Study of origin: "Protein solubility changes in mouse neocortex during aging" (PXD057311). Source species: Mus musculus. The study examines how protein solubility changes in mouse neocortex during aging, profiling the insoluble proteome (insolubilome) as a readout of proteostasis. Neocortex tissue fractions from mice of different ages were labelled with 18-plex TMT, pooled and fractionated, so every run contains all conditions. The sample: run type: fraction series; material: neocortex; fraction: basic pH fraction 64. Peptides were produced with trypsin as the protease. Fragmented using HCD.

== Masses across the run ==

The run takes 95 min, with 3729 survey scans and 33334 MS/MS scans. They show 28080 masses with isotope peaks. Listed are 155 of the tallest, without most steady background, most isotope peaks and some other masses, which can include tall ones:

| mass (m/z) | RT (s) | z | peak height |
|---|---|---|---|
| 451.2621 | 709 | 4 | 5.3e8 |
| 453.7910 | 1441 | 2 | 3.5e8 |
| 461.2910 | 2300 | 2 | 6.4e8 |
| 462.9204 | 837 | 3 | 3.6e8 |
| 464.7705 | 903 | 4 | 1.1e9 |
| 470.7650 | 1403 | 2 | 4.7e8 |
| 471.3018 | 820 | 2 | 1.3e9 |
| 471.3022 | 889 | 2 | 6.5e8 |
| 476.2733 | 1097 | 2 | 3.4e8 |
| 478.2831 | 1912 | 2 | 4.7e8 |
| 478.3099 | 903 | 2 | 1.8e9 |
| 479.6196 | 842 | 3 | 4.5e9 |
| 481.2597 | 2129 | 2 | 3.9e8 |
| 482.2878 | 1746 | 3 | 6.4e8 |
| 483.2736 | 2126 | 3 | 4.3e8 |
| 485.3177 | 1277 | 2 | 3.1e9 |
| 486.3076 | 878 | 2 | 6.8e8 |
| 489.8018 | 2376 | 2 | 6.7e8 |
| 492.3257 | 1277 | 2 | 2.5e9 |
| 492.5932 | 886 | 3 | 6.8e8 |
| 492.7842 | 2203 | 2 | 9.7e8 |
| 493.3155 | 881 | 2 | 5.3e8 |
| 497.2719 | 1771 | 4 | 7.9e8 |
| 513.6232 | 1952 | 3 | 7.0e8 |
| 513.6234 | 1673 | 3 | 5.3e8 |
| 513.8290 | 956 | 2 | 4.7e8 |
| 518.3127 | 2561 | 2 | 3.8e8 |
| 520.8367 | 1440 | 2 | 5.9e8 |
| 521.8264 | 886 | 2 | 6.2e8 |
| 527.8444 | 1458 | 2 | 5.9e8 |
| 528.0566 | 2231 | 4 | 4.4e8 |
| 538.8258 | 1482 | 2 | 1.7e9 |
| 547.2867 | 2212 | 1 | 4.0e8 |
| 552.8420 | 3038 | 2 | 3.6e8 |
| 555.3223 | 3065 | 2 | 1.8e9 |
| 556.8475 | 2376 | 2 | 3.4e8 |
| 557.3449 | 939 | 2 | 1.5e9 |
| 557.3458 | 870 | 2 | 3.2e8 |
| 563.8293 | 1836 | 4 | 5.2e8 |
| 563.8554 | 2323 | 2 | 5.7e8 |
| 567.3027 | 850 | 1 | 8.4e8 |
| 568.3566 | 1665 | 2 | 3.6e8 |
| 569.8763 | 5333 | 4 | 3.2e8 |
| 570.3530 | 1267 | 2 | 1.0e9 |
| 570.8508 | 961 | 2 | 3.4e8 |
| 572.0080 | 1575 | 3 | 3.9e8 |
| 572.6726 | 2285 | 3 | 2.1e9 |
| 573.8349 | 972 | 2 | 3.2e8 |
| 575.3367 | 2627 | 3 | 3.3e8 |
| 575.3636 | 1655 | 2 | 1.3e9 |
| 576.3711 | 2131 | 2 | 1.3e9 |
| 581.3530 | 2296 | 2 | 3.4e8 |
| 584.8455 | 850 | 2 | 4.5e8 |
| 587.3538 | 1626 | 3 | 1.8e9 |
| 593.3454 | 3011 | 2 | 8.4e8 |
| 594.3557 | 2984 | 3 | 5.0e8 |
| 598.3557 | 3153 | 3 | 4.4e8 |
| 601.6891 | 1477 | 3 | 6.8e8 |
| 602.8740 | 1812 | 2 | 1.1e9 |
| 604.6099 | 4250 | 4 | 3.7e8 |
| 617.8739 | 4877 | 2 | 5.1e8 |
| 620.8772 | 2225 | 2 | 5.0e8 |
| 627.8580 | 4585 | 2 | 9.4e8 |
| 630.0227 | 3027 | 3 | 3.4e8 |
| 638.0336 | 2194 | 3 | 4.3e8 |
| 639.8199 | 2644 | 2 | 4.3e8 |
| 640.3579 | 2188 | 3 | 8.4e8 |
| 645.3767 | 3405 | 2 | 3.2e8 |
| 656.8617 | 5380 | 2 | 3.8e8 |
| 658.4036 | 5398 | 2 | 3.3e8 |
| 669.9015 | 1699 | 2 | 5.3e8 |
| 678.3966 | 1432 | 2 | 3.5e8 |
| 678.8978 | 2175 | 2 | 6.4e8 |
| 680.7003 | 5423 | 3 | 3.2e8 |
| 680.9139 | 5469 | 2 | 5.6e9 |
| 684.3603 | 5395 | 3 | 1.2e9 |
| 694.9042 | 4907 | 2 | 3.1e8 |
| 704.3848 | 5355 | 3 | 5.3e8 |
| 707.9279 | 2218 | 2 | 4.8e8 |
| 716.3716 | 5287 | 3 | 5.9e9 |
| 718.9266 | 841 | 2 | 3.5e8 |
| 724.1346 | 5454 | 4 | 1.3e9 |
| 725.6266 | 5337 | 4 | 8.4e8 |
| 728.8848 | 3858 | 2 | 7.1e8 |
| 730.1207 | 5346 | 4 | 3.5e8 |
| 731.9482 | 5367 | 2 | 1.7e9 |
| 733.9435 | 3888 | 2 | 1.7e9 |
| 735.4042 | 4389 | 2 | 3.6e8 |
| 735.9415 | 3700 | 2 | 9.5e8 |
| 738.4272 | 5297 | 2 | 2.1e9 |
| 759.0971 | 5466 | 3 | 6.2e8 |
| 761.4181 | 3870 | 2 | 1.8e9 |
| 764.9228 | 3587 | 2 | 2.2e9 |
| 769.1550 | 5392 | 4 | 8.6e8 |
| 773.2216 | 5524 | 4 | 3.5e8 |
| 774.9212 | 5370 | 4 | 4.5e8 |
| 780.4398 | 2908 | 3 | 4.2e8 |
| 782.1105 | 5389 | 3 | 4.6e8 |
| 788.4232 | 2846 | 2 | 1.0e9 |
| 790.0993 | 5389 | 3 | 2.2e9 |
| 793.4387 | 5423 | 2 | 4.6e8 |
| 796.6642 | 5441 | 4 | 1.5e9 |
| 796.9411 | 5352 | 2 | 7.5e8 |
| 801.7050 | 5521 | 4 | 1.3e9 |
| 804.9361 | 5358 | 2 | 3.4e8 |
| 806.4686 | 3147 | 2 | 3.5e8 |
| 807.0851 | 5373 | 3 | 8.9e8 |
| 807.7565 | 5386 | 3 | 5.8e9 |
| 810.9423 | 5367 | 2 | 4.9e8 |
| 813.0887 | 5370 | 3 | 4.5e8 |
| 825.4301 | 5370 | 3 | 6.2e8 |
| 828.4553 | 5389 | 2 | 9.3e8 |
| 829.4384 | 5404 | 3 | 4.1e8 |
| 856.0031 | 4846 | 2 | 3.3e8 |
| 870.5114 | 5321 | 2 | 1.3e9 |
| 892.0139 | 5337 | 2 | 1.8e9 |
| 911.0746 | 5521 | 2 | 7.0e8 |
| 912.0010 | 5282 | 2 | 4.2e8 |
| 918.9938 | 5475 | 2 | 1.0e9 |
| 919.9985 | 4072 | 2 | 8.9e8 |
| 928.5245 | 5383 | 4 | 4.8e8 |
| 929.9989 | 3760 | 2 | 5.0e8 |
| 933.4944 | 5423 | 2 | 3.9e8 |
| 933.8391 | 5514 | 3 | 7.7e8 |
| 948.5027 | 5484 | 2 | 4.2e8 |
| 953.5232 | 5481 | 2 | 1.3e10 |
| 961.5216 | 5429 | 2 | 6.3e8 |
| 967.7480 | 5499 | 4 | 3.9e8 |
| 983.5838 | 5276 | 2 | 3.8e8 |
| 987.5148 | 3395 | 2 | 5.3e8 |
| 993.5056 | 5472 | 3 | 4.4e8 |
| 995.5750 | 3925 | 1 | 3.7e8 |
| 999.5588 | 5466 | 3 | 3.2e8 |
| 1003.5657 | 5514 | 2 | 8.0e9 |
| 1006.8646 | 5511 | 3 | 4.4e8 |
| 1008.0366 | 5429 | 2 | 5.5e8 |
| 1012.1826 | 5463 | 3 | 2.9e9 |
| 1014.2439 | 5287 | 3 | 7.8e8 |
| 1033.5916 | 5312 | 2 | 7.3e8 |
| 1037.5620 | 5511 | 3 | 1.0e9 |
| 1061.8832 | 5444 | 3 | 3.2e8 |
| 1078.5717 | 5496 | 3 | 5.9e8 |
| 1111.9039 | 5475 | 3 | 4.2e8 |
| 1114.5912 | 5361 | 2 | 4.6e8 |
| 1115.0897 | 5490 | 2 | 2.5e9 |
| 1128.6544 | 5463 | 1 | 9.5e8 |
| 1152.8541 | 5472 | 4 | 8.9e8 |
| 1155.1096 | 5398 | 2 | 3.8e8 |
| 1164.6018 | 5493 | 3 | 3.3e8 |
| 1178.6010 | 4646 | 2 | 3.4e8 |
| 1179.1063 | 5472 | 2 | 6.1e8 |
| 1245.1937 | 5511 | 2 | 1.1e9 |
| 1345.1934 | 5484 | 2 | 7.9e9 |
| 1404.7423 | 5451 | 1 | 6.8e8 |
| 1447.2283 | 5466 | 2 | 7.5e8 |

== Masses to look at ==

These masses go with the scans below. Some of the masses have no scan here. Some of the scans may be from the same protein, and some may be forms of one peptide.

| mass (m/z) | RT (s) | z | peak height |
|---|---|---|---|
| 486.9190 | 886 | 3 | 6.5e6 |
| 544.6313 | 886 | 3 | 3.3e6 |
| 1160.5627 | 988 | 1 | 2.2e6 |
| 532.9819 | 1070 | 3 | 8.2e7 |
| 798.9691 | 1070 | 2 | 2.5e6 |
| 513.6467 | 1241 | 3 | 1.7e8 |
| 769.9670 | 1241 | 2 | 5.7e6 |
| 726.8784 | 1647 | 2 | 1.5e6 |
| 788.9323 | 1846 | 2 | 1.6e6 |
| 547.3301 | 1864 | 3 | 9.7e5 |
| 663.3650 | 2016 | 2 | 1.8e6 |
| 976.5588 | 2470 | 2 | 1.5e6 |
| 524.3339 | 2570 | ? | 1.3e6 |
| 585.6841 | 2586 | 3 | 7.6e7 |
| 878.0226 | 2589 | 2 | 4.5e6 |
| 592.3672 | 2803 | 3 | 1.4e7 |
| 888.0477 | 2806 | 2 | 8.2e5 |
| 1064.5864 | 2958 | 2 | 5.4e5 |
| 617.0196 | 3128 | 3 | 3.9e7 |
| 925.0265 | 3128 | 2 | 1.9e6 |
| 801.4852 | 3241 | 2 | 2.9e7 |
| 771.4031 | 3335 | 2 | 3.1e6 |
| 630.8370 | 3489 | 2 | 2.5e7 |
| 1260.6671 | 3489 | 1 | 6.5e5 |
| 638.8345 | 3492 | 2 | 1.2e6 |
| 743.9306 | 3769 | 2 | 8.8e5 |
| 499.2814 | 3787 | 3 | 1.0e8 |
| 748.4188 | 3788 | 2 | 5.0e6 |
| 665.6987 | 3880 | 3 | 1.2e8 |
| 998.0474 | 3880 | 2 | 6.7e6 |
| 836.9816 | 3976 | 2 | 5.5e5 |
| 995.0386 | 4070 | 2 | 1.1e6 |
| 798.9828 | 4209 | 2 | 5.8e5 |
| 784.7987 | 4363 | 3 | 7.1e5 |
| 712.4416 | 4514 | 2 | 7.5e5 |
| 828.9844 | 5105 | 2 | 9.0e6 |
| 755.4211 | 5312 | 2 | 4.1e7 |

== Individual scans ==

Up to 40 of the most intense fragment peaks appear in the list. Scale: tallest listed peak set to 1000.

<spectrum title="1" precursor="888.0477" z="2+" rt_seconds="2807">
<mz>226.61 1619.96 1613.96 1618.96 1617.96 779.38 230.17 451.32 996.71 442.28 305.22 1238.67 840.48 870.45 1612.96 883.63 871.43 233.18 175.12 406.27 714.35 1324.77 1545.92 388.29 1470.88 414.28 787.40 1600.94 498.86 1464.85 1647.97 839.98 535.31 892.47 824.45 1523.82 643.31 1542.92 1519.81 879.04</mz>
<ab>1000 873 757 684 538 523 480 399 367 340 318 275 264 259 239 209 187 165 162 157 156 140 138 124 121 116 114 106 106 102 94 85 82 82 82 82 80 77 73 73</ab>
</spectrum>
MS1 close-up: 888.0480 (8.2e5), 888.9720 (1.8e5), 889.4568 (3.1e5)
What it could be: {"[TMTpro]-TEEDIK[TMTpro]K[TMTpro]": 0.75, "[TMTpro]-TEEDLK[TMTpro]K[TMTpro]": 0.20}
Leucine and isoleucine cannot be told apart here.
Matched peaks for the leading candidate:
- whole tag, 305.22
- b1, 406.27
- y1, 451.32
- b2, 535.31
- b4, 779.38
- precursor-H2O^2, 879.04
- y2, 883.63
- b5, 892.47
- y3, 996.71
- b6, 1324.77

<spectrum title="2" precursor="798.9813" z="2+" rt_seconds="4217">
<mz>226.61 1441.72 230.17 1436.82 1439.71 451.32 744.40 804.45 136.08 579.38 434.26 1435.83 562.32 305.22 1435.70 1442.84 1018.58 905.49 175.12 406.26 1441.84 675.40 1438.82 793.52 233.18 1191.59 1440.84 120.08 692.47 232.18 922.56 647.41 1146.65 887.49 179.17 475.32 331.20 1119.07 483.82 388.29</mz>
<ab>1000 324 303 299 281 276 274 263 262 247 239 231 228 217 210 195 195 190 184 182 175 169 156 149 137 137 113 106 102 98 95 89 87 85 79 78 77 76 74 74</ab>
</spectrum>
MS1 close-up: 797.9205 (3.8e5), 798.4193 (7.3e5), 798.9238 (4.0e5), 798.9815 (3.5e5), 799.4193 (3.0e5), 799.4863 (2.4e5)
What it could be: {"[TMTpro]-EQLETLQK[TMTpro]": 0.99}
Matched peaks:
- whole tag, 305.22
- a1, 406.26
- b1, 434.26
- y1, 451.32
- b2, 562.32
- y2, 579.38
- a3, 647.41
- b3, 675.40
- y3, 692.47
- y4, 793.52
- b4, 804.45
- b5-H2O, 887.49
- b5, 905.49
- y5, 922.56
- b6, 1018.58
- b7, 1146.65

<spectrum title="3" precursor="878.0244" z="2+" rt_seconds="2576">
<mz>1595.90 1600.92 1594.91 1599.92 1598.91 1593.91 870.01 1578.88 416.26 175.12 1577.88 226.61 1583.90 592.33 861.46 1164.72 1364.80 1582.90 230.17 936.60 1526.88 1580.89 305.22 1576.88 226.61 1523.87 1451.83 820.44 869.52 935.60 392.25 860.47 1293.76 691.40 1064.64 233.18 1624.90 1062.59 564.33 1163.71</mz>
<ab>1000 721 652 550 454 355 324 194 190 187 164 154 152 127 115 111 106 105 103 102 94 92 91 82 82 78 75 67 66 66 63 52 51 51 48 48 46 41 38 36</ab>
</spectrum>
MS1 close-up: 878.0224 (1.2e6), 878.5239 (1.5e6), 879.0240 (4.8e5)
What it could be: {"[TMTpro]-SAEVELQSK[TMTpro]R": 0.90}
Matched peaks:
- y1, 175.12
- whole tag, 305.22
- b1, 392.25
- a3, 564.33
- b3, 592.33
- b4, 691.40
- b5, 820.44
- y5, 935.60
- y6, 1064.64
- y7, 1163.71

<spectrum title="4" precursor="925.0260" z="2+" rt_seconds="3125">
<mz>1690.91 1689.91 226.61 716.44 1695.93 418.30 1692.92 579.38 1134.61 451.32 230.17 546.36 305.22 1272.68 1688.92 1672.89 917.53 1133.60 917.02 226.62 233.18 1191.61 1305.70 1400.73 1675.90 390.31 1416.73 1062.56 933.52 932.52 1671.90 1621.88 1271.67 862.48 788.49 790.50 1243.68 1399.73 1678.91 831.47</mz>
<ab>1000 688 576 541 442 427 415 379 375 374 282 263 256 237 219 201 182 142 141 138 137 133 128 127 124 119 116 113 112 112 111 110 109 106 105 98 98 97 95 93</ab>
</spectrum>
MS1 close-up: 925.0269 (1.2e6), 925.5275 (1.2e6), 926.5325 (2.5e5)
What it could be: {"[TMTpro]-LQLEETDHQK[TMTpro]": 0.99}
Matched peaks:
- whole tag, 305.22
- a1, 390.31
- b1, 418.30
- y1, 451.32
- b2, 546.36
- y2, 579.38
- y3, 716.44
- b4, 788.49
- y4, 831.47
- b5, 917.53
- y5, 932.52
- y5 M+1, 933.52
- b7, 1133.60

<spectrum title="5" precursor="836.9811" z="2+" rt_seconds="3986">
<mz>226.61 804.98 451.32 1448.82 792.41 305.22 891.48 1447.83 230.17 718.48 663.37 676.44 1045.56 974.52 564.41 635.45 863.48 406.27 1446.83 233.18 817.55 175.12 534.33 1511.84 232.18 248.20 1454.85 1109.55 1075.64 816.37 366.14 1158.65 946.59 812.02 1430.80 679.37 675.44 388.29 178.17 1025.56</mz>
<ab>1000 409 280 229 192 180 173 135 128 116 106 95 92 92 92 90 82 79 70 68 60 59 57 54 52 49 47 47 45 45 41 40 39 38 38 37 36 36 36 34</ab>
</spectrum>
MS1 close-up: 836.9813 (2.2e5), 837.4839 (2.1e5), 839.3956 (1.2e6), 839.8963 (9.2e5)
What it could be: {"[TMTpro]-TQEEVM[Oxidation]ALK[TMTpro]": 0.99}
Matched peaks:
- whole tag, 305.22
- b1, 406.27
- y1, 451.32
- b2, 534.33
- y2, 564.41
- y3, 635.45
- b3, 663.37
- y4-CH4SO, 718.48
- b4, 792.41
- precursor-CH4SO^2, 804.98
- y5-CH4SO, 817.55
- a5, 863.48
- b5, 891.48
- y6-CH4SO, 946.59
- b6-CH4SO, 974.52
- b7-CH4SO, 1045.56
- y7-CH4SO, 1075.64
- b7, 1109.55
- b8-CH4SO, 1158.65

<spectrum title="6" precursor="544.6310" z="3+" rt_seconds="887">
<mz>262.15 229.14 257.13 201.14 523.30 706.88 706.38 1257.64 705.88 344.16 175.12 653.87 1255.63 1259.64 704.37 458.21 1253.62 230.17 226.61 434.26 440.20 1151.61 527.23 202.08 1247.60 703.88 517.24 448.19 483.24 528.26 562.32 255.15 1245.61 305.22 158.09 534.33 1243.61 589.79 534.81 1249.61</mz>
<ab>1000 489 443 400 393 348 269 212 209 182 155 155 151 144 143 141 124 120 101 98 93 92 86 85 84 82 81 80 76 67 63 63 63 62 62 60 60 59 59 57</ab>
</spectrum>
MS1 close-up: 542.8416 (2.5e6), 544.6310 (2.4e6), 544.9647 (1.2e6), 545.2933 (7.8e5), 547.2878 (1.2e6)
What it could be: {"[TMTpro]-EQM[Oxidation]K[TMTpro]NDSR": 0.98}
Matched peaks:
- y1-NH3, 158.09
- y1, 175.12
- y2, 262.15
- whole tag, 305.22
- b1, 434.26
- precursor-CH4SO^3, 523.30
- a2, 534.33
- b2, 562.32

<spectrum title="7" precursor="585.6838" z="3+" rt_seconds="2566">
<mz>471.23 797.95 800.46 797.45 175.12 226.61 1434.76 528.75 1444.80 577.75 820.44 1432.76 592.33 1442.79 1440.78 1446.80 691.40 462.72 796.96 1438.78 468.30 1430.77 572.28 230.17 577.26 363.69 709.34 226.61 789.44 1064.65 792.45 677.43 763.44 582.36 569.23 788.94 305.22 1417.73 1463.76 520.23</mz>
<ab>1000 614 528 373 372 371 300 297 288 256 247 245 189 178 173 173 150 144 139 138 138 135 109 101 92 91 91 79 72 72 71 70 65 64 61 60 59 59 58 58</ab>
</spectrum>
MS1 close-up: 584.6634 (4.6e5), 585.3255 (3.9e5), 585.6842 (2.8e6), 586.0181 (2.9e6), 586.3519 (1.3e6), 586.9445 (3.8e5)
Same neutral mass as scan 3, in a different charge state and at about the same time. Recurring here: scan 3's b3, b4, b5, y1 and y6.
What it could be: {"[TMTpro]-SAEVELQSK[TMTpro]R": 0.90}
Matched peaks:
- y1, 175.12
- whole tag, 305.22
- y5^2, 468.30
- y7^2, 582.36
- b3, 592.33
- y3-NH3, 677.43
- b4, 691.40
- a5, 792.45
- b5, 820.44
- y6, 1064.65

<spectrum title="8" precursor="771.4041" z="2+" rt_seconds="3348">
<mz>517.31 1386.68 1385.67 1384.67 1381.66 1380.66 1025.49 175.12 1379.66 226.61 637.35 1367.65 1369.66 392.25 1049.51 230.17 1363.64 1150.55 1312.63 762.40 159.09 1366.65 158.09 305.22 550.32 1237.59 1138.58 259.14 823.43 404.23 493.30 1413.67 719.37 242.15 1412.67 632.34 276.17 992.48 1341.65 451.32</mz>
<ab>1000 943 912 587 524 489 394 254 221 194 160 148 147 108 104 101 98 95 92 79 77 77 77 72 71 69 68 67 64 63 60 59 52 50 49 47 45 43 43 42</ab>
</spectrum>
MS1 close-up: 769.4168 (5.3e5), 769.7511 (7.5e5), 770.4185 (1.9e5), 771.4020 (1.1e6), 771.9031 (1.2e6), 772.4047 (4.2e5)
What it could be: {"[TMTpro]-STGSWSDLQTR": 0.99}
Matched peaks:
- y1-NH3, 158.09
- immonium W, 159.09
- y1, 175.12
- y2-NH3, 259.14
- y2, 276.17
- whole tag, 305.22
- b1, 392.25
- y3, 404.23
- b2, 493.30
- y4, 517.31
- b3, 550.32
- y5, 632.34
- b4, 637.35
- y6, 719.37
- precursor-H2O^2, 762.40
- b5, 823.43
- y8, 992.48
- b7, 1025.49
- y9, 1049.51
- b8, 1138.58
- y10, 1150.55

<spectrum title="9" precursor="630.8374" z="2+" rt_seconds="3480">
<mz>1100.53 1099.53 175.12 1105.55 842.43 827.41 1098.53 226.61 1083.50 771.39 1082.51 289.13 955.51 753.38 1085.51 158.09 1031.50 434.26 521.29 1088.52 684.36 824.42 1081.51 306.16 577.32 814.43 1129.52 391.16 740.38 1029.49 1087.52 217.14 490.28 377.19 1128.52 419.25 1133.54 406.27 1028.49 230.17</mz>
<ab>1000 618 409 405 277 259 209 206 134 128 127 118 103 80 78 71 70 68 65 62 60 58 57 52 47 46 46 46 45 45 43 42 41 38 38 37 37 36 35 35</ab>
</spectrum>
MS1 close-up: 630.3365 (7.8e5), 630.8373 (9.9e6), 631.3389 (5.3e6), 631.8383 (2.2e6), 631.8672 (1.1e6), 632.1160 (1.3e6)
What it could be: {"[TMTpro]-ESYSALMR": 0.99}
Matched peaks:
- y1-NH3, 158.09
- y1, 175.12
- y2-NH3, 289.13
- y2, 306.16
- a1, 406.27
- y3, 419.25
- b1, 434.26
- y4, 490.28
- b2, 521.29
- y5, 577.32
- b3, 684.36
- y6, 740.38
- b4-H2O, 753.38
- b4, 771.39
- a5, 814.43
- b5-H2O, 824.42
- y7, 827.41
- b5, 842.43
- b6, 955.51

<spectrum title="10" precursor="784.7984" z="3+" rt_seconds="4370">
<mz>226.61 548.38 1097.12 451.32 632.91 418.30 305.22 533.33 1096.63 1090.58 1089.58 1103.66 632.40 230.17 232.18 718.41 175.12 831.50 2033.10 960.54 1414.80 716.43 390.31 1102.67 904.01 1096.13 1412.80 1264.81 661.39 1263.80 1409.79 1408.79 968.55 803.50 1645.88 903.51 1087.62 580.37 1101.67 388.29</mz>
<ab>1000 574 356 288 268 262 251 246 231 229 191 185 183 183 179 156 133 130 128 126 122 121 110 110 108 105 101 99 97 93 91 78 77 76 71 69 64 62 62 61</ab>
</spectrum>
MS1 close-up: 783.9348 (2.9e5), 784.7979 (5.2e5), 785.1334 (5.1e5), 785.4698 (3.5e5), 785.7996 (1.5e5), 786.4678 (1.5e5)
What it could be: {"[TMTpro]-IDQGLEEPGK[TMTpro]EPK[TMTpro]": 0.99}
Matched peaks:
- whole tag, 305.22
- a1, 390.31
- b1, 418.30
- y1, 451.32
- b2, 533.33
- y2, 548.38
- y6^2, 632.40
- y6^2 M+1, 632.91
- b3, 661.39
- int. EPGK[TMTpro], 716.43
- b4, 718.41
- a5, 803.50
- b5, 831.50
- b6, 960.54
- b7, 1089.58
- b7 M+1, 1090.58
- y6, 1263.80
- y6 M+1, 1264.81

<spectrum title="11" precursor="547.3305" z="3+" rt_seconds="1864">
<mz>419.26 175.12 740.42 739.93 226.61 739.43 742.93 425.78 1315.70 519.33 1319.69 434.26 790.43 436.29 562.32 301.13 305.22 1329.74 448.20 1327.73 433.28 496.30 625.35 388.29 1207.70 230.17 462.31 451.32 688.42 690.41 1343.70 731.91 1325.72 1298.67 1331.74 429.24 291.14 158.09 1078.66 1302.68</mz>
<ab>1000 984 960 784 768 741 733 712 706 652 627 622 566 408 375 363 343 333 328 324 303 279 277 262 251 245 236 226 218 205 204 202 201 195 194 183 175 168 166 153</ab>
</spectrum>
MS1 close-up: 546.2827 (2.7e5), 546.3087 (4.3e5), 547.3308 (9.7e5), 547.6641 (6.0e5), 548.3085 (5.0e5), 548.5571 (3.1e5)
What it could be: {"[TMTpro]-QELDATK[TMTpro]AR": 0.99}
Matched peaks:
- y1-NH3, 158.09
- y1, 175.12
- whole tag, 305.22
- y5^2, 425.78
- b1, 433.28
- b2, 562.32
- b4, 790.43
- y7, 1078.66
- y8, 1207.70

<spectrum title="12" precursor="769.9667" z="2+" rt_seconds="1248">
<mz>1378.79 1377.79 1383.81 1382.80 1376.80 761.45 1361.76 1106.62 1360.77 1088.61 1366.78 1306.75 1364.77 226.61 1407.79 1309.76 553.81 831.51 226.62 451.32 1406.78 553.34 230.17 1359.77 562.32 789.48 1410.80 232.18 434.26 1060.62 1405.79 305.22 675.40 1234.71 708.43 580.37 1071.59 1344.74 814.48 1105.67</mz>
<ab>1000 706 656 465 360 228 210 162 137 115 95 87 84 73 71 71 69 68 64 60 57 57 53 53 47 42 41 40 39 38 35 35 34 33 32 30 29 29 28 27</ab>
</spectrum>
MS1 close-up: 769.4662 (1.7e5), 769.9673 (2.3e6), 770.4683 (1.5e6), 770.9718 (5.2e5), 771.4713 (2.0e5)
What it could be: {"[TMTpro]-EQLRQEK[TMTpro]": 0.90}
Matched peaks:
- whole tag, 305.22
- b1, 434.26
- y1, 451.32
- y6^2, 553.34
- b2, 562.32
- y2, 580.37
- b3, 675.40
- y3, 708.43
- precursor-NH3^2, 761.45
- b4-NH3, 814.48
- b4, 831.51
- a6, 1060.62
- b6-NH3, 1071.59
- b6, 1088.61
- y6, 1105.67

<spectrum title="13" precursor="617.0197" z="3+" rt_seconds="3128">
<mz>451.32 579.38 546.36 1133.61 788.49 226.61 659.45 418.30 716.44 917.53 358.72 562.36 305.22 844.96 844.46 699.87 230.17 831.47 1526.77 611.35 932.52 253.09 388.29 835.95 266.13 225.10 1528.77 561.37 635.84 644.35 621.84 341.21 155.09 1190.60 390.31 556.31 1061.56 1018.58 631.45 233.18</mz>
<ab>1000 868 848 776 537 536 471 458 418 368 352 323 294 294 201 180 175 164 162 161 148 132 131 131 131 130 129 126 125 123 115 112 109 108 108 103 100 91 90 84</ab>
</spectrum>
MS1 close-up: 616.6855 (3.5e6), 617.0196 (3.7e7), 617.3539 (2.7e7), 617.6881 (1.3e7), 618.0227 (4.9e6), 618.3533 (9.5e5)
The same neutral mass as scan 4, at another charge and at about the same time. The peaks in common include that scan's b4, b5, b7, y1, y2, y3, y4 and y5.
What it could be: {"[TMTpro]-LQLEETDHQK[TMTpro]": 0.99}
Matched peaks:
- int. DH-CO, 225.10
- int. DH, 253.09
- int. HQ, 266.13
- whole tag, 305.22
- y3^2, 358.72
- a1, 390.31
- b1, 418.30
- y1, 451.32
- b2, 546.36
- y2-H2O, 561.37
- y2-NH3, 562.36
- y2, 579.38
- precursor-NH3^3, 611.35
- a3, 631.45
- b8^2, 635.84
- b3, 659.45
- b9^2, 699.87
- y3, 716.44
- b4, 788.49
- y4, 831.47
- b5, 917.53
- y5, 932.52
- b6, 1018.58
- y6, 1061.56
- b7, 1133.61
- y7, 1190.60

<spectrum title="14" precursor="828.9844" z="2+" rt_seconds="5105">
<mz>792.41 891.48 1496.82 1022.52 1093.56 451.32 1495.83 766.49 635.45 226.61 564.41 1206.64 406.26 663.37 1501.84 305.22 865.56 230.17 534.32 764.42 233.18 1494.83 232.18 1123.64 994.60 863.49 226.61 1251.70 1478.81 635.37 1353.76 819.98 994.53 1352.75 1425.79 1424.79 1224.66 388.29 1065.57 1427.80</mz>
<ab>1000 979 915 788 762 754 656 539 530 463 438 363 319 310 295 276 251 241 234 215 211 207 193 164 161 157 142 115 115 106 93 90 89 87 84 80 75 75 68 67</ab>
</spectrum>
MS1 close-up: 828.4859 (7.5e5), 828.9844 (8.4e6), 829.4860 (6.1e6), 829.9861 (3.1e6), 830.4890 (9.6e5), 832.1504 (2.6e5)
Against scan 5, this peptide measures about 15.99 Da lighter. Recurring here: scan 5's b1, b2, b3, b4, b5, y1, y2 and y3. Shifted by that mass: scan 5's b7 to 1093.56.
What it could be: {"[TMTpro]-TQEEVMALK[TMTpro]": 0.99}
Matched peaks:
- whole tag, 305.22
- b1, 406.26
- y1, 451.32
- b2, 534.32
- y2, 564.41
- a3, 635.37
- y3, 635.45
- b3, 663.37
- a4, 764.42
- y4, 766.49
- b4, 792.41
- precursor-H2O^2, 819.98
- a5, 863.49
- y5, 865.56
- b5, 891.48
- a6, 994.53
- y6, 994.60
- b6, 1022.52
- a7, 1065.57
- b7, 1093.56
- y7, 1123.64
- b8, 1206.64
- y8, 1251.70

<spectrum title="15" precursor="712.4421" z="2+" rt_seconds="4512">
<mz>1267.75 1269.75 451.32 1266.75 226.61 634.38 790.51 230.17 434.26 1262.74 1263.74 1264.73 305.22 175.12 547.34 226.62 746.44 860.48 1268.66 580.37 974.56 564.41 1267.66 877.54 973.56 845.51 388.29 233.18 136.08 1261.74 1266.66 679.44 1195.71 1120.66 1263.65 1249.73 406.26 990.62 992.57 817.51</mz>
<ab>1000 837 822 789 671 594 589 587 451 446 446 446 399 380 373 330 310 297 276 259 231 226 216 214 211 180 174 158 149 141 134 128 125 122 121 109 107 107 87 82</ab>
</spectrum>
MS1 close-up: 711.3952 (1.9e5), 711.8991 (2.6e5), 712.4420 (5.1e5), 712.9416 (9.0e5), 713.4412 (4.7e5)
What it could be: {"[TMTpro]-ELSPELK[TMTpro]": 0.98}
Matched peaks:
- whole tag, 305.22
- a1, 406.26
- b1, 434.26
- y1, 451.32
- b2, 547.34
- y2, 564.41
- b3, 634.38
- y4, 790.51
- b5, 860.48
- y5, 877.54
- b6, 973.56
- b6 M+1, 974.56
- y6, 990.62

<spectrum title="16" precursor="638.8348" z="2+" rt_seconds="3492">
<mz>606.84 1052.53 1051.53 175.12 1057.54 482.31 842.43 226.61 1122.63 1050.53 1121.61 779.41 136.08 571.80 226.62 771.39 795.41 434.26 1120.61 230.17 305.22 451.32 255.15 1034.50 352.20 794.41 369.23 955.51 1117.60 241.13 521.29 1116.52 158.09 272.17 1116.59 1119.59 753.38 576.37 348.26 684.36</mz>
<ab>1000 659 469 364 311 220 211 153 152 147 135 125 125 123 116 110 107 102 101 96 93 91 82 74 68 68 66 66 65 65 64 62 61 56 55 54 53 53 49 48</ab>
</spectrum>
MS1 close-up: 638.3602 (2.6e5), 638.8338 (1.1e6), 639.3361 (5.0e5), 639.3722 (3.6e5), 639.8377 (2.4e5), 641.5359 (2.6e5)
Compared with scan 9, the neutral mass is about 15.99 Da heavier. Shared peaks include that scan's b1, b2, b3, b4, b5, b6 and y1.
What it could be: {"[TMTpro]-ESYSALM[Oxidation]R": 0.99}
Matched peaks:
- immonium Y, 136.08
- y1-NH3, 158.09
- y1, 175.12
- whole tag, 305.22
- b1, 434.26
- b2, 521.29
- precursor-CH4SO^2, 606.84
- b3, 684.36
- b4-H2O, 753.38
- b4, 771.39
- y7-CH4SO, 779.41
- b5, 842.43
- b6, 955.51

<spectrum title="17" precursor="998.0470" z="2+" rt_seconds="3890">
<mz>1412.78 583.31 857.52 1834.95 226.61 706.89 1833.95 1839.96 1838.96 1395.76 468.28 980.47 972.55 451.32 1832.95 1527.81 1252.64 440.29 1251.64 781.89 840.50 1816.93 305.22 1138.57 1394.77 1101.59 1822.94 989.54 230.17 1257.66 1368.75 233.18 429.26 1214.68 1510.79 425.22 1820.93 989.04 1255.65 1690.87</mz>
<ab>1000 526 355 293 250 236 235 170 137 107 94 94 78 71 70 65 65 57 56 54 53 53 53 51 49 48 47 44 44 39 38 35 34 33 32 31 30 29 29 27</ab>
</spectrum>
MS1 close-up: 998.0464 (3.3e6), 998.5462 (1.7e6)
What it could be: {"[TMTpro]-YDPTIEDSYRK[TMTpro]": 0.99}
Matched peaks:
- whole tag, 305.22
- a1, 440.29
- y1, 451.32
- b1, 468.28
- b2, 583.31
- y9^2, 706.89
- y4-NH3, 840.50
- y4, 857.52
- y5, 972.55
- precursor-H2O^2, 989.04
- precursor-NH3^2, 989.54
- y6, 1101.59
- b7, 1138.57
- y7, 1214.68
- y9-H2O, 1394.77
- y9-NH3, 1395.76
- y9, 1412.78
- y10-NH3, 1510.79
- y10, 1527.81

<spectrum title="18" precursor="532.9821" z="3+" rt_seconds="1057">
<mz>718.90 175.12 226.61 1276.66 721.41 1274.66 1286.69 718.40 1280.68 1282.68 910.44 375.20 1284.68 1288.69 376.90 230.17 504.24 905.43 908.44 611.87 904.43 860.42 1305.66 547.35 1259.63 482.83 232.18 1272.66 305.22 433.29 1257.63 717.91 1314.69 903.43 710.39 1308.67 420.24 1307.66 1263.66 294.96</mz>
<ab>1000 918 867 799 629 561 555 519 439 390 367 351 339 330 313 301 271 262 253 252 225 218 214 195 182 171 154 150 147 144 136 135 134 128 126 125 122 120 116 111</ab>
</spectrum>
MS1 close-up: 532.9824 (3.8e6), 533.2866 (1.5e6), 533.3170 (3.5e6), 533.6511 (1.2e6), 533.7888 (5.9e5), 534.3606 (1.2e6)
What it could be: {"[TMTpro]-K[TMTpro]QVEEAER": 0.99}
Matched peaks:
- y1, 175.12
- whole tag, 305.22
- y3, 375.20
- b2^2, 433.29
- b3^2, 482.83
- y4, 504.24
- b4^2, 547.35
- b5^2, 611.87
- y7, 860.42

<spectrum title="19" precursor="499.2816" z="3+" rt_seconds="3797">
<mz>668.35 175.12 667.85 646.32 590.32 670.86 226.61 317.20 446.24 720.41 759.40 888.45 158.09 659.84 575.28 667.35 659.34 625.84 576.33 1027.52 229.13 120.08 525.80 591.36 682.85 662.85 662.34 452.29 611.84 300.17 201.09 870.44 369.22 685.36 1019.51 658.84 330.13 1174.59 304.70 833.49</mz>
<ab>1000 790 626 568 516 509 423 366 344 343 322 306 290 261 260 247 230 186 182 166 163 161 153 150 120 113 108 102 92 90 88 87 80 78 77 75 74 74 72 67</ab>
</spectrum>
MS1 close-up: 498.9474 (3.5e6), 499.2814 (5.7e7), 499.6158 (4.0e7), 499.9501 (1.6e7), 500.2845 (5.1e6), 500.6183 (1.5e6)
What it could be: {"[TMTpro]-FRELAEEAAR": 0.99}
Matched peaks:
- immonium F, 120.08
- y1-NH3, 158.09
- y1, 175.12
- int. AE, 201.09
- y2-NH3, 229.13
- y3-NH3, 300.17
- b2^2, 304.70
- y3, 317.20
- int. AEE, 330.13
- b3^2, 369.22
- y4, 446.24
- b1, 452.29
- b6^2, 525.80
- y5, 575.28
- b7^2, 590.32
- b2-NH3, 591.36
- b8^2, 625.84
- y6, 646.32
- b3-NH3, 720.41
- y7, 759.40
- b4-NH3, 833.49
- y8-H2O, 870.44
- y8, 888.45
- y9-NH3, 1027.52

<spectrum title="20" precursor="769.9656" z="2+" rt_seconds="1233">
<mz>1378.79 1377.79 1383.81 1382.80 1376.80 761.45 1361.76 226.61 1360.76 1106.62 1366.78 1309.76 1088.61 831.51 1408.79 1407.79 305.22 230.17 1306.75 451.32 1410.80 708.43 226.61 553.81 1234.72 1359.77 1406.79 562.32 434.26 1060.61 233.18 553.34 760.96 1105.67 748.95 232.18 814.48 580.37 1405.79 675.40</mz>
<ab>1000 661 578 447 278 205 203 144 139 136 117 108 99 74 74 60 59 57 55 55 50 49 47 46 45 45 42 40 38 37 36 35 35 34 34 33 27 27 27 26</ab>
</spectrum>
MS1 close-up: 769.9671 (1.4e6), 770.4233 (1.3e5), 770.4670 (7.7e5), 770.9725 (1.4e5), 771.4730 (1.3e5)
Same precursor as scan 12 and at about the same time. Shared peaks include scan 12's b3, b4, b6, y1, y2, y3, y6 and y6^2.
What it could be: {"[TMTpro]-EQLRQEK[TMTpro]": 0.90}
Matched peaks:
- whole tag, 305.22
- b1, 434.26
- y1, 451.32
- y6^2, 553.34
- b2, 562.32
- y2, 580.37
- b3, 675.40
- y3, 708.43
- precursor-H2O^2, 760.96
- precursor-NH3^2, 761.45
- b4-NH3, 814.48
- b4, 831.51
- a6, 1060.61
- b6, 1088.61
- y6, 1105.67

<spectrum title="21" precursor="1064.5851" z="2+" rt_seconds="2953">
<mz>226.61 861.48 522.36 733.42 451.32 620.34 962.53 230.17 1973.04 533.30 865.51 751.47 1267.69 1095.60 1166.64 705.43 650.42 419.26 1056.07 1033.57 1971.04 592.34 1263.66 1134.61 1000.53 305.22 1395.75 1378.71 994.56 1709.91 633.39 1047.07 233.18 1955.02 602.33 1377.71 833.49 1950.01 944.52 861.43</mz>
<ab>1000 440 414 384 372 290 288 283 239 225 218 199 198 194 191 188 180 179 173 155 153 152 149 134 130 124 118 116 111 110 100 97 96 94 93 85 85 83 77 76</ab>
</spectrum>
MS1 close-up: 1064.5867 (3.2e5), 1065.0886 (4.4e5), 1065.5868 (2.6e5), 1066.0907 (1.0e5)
What it could be: {"[TMTpro]-NNSLQTATENTQAK[TMTpro]": 0.99}
Matched peaks:
- whole tag, 305.22
- b1, 419.26
- y1, 451.32
- y2, 522.36
- b2, 533.30
- a3, 592.34
- b3-H2O, 602.33
- b3, 620.34
- y3-NH3, 633.39
- y3, 650.42
- a4, 705.43
- b4, 733.42
- y4, 751.47
- a5, 833.49
- b5, 861.48
- y5, 865.51
- b6-H2O, 944.52
- b6, 962.53
- y6, 994.56
- b7, 1033.57
- precursor-NH3^2, 1056.07
- y7, 1095.60
- b8, 1134.61
- y8, 1166.64
- b9, 1263.66
- y9, 1267.69
- b10, 1377.71
- y10-NH3, 1378.71
- y10, 1395.75
- y13, 1709.91

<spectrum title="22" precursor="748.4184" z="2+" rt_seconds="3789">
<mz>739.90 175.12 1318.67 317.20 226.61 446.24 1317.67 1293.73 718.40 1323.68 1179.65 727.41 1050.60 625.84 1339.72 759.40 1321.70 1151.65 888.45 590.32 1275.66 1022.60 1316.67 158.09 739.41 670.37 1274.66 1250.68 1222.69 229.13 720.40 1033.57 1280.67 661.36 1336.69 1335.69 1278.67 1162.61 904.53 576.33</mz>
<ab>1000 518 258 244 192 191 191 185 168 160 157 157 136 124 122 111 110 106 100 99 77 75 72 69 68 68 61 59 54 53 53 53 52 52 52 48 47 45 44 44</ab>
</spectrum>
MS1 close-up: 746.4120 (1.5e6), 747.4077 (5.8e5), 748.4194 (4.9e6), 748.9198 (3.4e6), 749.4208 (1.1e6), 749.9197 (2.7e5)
The same neutral mass as scan 19, in a different charge state and at about the same time. Shared peaks include that scan's b7^2, b8^2, y1, y3, y4, y7 and y8.
What it could be: {"[TMTpro]-FRELAEEAAR": 0.99}
Matched peaks:
- y1-NH3, 158.09
- y1, 175.12
- y2-NH3, 229.13
- y3, 317.20
- y4, 446.24
- b7^2, 590.32
- b8^2, 625.84
- b9^2, 661.36
- b3-NH3, 720.40
- precursor-H2O^2, 739.41
- precursor-NH3^2, 739.90
- y7, 759.40
- y8, 888.45
- b5-NH3, 904.53
- a6, 1022.60
- b6-NH3, 1033.57
- b6, 1050.60
- a7, 1151.65
- b7-NH3, 1162.61
- b7, 1179.65
- a8, 1222.69
- b8, 1250.68

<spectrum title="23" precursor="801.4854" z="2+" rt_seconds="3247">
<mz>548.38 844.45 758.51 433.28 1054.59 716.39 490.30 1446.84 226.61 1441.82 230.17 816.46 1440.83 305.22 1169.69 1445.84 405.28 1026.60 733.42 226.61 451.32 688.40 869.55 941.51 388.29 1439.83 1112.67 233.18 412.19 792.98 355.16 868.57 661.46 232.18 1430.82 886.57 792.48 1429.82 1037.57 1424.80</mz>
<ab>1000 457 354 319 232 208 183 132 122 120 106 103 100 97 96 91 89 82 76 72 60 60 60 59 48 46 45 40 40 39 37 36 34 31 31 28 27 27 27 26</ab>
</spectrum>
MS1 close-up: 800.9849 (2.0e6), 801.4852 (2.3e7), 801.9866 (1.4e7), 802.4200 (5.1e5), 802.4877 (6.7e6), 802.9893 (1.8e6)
What it could be: {"[TMTpro]-QGPEQPLPK[TMTpro]": 0.99}
Matched peaks:
- whole tag, 305.22
- int. PEQ, 355.16
- a1, 405.28
- int. GPEQ, 412.19
- b1, 433.28
- y1, 451.32
- b2, 490.30
- y2, 548.38
- y3, 661.46
- a4, 688.40
- b4, 716.39
- y4, 758.51
- precursor-H2O^2, 792.48
- precursor-NH3^2, 792.98
- a5, 816.46
- b5, 844.45
- y5-NH3, 869.55
- y5, 886.57
- b6, 941.51
- a7, 1026.60
- b7-NH3, 1037.57
- b7, 1054.59
- y7, 1112.67
- y8, 1169.69

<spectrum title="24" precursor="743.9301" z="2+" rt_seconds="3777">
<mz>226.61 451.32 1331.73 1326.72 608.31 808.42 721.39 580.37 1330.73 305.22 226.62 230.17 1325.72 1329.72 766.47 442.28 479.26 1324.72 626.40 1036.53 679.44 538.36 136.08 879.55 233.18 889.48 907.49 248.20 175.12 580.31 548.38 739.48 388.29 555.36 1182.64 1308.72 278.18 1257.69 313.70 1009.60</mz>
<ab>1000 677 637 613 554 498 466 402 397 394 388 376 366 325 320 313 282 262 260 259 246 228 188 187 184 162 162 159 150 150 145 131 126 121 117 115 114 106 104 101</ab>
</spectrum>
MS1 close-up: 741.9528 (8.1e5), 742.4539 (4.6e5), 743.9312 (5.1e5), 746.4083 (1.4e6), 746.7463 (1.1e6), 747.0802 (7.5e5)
What it could be: {"[TMTpro]-M[Oxidation]QVEVEK[TMTpro]": 0.95}
Matched peaks:
- whole tag, 305.22
- y1, 451.32
- b2, 580.31
- y2, 580.37
- y3, 679.44
- b4, 808.42
- b5-H2O, 889.48
- b5, 907.49
- b6, 1036.53

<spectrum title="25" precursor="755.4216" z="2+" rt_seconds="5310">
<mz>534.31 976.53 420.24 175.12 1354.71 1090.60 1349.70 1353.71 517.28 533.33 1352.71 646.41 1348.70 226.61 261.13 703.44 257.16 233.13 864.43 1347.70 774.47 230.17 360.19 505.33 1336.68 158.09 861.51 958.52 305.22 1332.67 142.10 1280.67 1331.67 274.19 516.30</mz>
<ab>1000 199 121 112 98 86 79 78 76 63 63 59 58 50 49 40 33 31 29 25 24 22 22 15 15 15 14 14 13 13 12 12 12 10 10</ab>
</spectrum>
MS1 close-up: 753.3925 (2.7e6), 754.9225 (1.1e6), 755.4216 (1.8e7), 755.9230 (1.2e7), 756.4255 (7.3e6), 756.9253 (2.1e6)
What it could be: {"[TMTpro]-DILGASDPYVR": 0.99}
Matched peaks:
- y1-NH3, 158.09
- y1, 175.12
- int. PY-CO, 233.13
- y2-NH3, 257.16
- int. PY, 261.13
- y2, 274.19
- whole tag, 305.22
- int. PYV, 360.19
- b1, 420.24
- a2, 505.33
- y4-H2O, 516.30
- y4-NH3, 517.28
- b2, 533.33
- y4, 534.31
- b3, 646.41
- b4, 703.44
- b5, 774.47
- b6, 861.51
- y8, 864.43
- b7-H2O, 958.52
- b7, 976.53
- y10, 1090.60

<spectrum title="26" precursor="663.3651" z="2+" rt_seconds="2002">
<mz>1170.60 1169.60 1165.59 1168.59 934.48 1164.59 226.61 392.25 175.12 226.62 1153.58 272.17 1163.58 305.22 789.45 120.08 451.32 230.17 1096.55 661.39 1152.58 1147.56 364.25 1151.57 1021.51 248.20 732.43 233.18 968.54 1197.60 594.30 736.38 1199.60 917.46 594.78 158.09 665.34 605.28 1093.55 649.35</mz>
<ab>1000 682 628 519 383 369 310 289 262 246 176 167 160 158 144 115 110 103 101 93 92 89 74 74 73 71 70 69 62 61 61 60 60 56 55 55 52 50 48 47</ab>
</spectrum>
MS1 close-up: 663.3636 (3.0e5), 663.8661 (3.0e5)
What it could be: {"[TMTpro]-SPTAAGFSQR": 0.99}
Matched peaks:
- immonium F, 120.08
- y1-NH3, 158.09
- y1, 175.12
- whole tag, 305.22
- a1, 364.25
- b1, 392.25
- y5, 594.30
- b4, 661.39
- y6, 665.34
- b5, 732.43
- y7, 736.38
- b6, 789.45
- y9-NH3, 917.46
- y9, 934.48

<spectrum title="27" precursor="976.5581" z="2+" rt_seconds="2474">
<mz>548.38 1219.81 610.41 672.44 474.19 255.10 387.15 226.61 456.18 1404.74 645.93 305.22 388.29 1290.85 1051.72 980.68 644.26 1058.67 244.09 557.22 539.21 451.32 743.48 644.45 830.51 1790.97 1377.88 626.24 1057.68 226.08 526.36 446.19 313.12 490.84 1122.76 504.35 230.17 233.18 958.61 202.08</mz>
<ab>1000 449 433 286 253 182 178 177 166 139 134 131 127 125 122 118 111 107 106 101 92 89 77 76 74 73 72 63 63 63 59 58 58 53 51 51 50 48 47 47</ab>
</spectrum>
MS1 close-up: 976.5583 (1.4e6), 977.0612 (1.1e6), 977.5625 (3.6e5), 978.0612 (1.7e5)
What it could be: {"[Acetyl]-TENSTSAPAAK[TMTpro]PK[TMTpro]": 0.99}
Matched peaks:
- int. NS, 202.08
- int. EN-H2O, 226.08
- int. EN, 244.09
- b2-H2O, 255.10
- whole tag, 305.22
- b3, 387.15
- a4, 446.19
- y1, 451.32
- b4-H2O, 456.18
- b4, 474.19
- int. AK[TMTpro], 504.35
- y2, 548.38
- b5-H2O, 557.22
- y6^2, 610.41
- b6-H2O, 644.26
- y7^2, 645.93
- int. PAAK[TMTpro], 672.44
- y3, 980.68
- y4, 1051.72
- y5, 1122.76
- y6, 1219.81
- y7, 1290.85
- y8, 1377.88
- b11, 1404.74

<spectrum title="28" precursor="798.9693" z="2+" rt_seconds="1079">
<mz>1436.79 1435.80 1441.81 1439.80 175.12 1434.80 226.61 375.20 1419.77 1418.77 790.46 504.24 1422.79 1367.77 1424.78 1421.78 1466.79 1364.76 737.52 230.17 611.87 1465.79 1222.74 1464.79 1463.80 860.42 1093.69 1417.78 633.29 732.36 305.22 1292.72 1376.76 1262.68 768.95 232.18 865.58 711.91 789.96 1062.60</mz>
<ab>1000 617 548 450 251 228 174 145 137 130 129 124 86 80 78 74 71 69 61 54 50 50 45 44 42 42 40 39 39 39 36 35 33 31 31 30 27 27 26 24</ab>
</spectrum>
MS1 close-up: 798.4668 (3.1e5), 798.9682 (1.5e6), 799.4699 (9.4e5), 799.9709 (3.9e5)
Same neutral mass as scan 18, in a different charge state and at about the same time. Recurring here: that scan's b5^2, y1, y3, y4 and y7.
What it could be: {"[TMTpro]-K[TMTpro]QVEEAER": 0.99}
Matched peaks:
- y1, 175.12
- whole tag, 305.22
- y3, 375.20
- y4, 504.24
- b5^2, 611.87
- y5, 633.29
- b7^2, 711.91
- y6, 732.36
- b1, 737.52
- precursor-H2O^2, 789.96
- precursor-NH3^2, 790.46
- y7, 860.42
- b2, 865.58
- b4, 1093.69
- b5, 1222.74

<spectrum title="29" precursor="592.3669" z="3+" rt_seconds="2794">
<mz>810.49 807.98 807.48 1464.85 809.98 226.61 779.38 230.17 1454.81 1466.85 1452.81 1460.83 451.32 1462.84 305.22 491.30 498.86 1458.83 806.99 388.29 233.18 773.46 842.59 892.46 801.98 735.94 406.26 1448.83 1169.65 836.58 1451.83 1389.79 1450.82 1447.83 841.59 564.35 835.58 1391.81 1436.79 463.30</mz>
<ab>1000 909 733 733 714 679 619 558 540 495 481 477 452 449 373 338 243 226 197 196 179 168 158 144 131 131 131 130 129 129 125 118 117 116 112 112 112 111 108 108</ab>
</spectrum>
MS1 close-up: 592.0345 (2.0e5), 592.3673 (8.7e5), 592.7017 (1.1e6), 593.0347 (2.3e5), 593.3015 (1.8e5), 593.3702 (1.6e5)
What it could be: {"[TMTpro]-TEEDIK[TMTpro]K[TMTpro]": 0.70, "[TMTpro]-TEEDLK[TMTpro]K[TMTpro]": 0.20}
Leucine and isoleucine cannot be told apart here.
Matched peaks for the leading candidate:
- whole tag, 305.22
- b1, 406.26
- y1, 451.32
- y3^2, 498.86
- b4, 779.38
- b5, 892.46

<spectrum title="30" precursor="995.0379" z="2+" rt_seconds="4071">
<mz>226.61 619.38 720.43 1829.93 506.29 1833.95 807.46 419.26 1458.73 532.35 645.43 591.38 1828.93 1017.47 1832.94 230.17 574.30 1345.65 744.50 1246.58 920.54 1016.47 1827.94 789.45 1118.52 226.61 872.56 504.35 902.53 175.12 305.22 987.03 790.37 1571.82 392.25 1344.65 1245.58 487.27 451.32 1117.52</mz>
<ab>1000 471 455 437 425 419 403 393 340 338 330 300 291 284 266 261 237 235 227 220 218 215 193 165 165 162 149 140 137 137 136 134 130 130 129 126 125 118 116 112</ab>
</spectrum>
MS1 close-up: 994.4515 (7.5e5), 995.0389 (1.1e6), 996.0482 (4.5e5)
What it could be: {"[TMTpro]-NILVQTPESESPQSR": 0.99}
Matched peaks:
- y1, 175.12
- whole tag, 305.22
- b1, 419.26
- y4, 487.27
- a2, 504.35
- b2, 532.35
- y5, 574.30
- b3, 645.43
- b4, 744.50
- y7, 790.37
- b5, 872.56
- y9, 1016.47
- y10, 1117.52
- y11, 1245.58
- y12, 1344.65

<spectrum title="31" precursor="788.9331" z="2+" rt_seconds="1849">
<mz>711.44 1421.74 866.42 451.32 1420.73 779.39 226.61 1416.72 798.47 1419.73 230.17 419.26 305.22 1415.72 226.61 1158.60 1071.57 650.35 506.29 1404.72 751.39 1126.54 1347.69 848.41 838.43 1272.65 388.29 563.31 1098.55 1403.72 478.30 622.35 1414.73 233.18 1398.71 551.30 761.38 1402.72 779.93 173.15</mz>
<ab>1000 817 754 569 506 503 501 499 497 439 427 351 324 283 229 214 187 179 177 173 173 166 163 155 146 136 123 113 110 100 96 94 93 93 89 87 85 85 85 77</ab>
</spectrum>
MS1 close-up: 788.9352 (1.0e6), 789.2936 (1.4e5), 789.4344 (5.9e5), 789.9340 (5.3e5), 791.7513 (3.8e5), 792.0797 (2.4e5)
What it could be: {"[TMTpro]-NSGSESPYK[TMTpro]": 0.99}
Matched peaks:
- whole tag, 305.22
- b1, 419.26
- y1, 451.32
- a2, 478.30
- b2, 506.29
- b3, 563.31
- a4, 622.35
- b4, 650.35
- y3, 711.44
- a5, 751.39
- b5-H2O, 761.38
- b5, 779.39
- precursor-H2O^2, 779.93
- y4, 798.47
- a6, 838.43
- b6-H2O, 848.41
- b6, 866.42
- y7, 1071.57
- a8, 1098.55
- b8, 1126.54
- y8, 1158.60

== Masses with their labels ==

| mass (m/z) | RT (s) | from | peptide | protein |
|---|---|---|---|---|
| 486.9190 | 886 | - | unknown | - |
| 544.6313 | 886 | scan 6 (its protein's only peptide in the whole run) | [TMTpro]-EQM[Oxidation]K[TMTpro]NDSR | Nars1 (rests on one peptide) |
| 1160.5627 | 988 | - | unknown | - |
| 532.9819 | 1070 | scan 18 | [TMTpro]-K[TMTpro]QVEEAER | Plec |
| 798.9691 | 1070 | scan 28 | [TMTpro]-K[TMTpro]QVEEAER | Plec |
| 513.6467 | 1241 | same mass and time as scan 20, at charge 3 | [TMTpro]-EQLRQEK[TMTpro] | Plec |
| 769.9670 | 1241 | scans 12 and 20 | [TMTpro]-EQLRQEK[TMTpro] | Plec |
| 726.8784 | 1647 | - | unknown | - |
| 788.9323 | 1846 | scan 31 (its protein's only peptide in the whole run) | [TMTpro]-NSGSESPYK[TMTpro] | Scaper (rests on one peptide) |
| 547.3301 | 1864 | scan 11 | [TMTpro]-QELDATK[TMTpro]AR | Erc2 |
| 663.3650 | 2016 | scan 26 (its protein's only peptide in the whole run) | [TMTpro]-SPTAAGFSQR | Mapk8ip3 (rests on one peptide) |
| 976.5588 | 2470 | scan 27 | [Acetyl]-TENSTSAPAAK[TMTpro]PK[TMTpro] | H1-0 |
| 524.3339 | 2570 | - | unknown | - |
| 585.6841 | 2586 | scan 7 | [TMTpro]-SAEVELQSK[TMTpro]R | Plec |
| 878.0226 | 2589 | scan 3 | [TMTpro]-SAEVELQSK[TMTpro]R | Plec |
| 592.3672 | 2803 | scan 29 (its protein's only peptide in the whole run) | [TMTpro]-TEEDIK[TMTpro]K[TMTpro] (I or L uncertain) | Gas7 (or a close relative) (rests on one peptide) |
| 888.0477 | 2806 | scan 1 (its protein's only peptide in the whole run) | [TMTpro]-TEEDIK[TMTpro]K[TMTpro] (I or L uncertain) | Gas7 (or a close relative) (rests on one peptide) |
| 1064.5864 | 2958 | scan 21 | [TMTpro]-NNSLQTATENTQAK[TMTpro] | Fkbp15 |
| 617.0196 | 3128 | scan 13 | [TMTpro]-LQLEETDHQK[TMTpro] | Plec |
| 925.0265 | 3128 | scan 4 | [TMTpro]-LQLEETDHQK[TMTpro] | Plec |
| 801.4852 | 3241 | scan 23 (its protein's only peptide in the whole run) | [TMTpro]-QGPEQPLPK[TMTpro] | Tecpr1 (rests on one peptide) |
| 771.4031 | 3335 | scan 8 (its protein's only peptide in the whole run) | [TMTpro]-STGSWSDLQTR | Cfb (rests on one peptide) |
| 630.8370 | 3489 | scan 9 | [TMTpro]-ESYSALMR | Plec |
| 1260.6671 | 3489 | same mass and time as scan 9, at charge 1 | [TMTpro]-ESYSALMR | Plec |
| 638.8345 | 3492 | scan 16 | [TMTpro]-ESYSALM[Oxidation]R | Plec |
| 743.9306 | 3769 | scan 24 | [TMTpro]-M[Oxidation]QVEVEK[TMTpro] | Iqcj-Schip1 (or a close relative) |
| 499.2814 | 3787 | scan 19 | [TMTpro]-FRELAEEAAR | Plec |
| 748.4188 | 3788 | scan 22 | [TMTpro]-FRELAEEAAR | Plec |
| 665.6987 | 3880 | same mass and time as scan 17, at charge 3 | [TMTpro]-YDPTIEDSYRK[TMTpro] | Rap1a (or a close relative) |
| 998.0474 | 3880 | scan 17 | [TMTpro]-YDPTIEDSYRK[TMTpro] | Rap1a (or a close relative) |
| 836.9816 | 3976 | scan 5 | [TMTpro]-TQEEVM[Oxidation]ALK[TMTpro] | Erc2 |
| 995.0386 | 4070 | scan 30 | [TMTpro]-NILVQTPESESPQSR | Trim9 |
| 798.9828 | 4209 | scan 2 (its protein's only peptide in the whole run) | [TMTpro]-EQLETLQK[TMTpro] | Ncaph2 (rests on one peptide) |
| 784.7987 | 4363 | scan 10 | [TMTpro]-IDQGLEEPGK[TMTpro]EPK[TMTpro] | Nes |
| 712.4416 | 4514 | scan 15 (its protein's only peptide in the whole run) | [TMTpro]-ELSPELK[TMTpro] | Lcn2 (rests on one peptide) |
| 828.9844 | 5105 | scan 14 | [TMTpro]-TQEEVMALK[TMTpro] | Erc2 |
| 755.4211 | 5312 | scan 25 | [TMTpro]-DILGASDPYVR | Nedd4 |

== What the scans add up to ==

- Scans 3, 4, 7, 9, 12, 13, 16, 18, 19, 20, 22 and 28: 6 peptides of Plectin (Plec, Q9QXS1). These scans cover residues 801-808, 1391-1397, 1718-1727, 1941-1950, 2254-2261 and 2338-2347 of its 4691 residues.
- Scans 5, 11 and 14: 2 peptides of ERC protein 2 (Erc2, Q6PH08). These scans cover residues 814-822 and 883-891 of its 957 residues.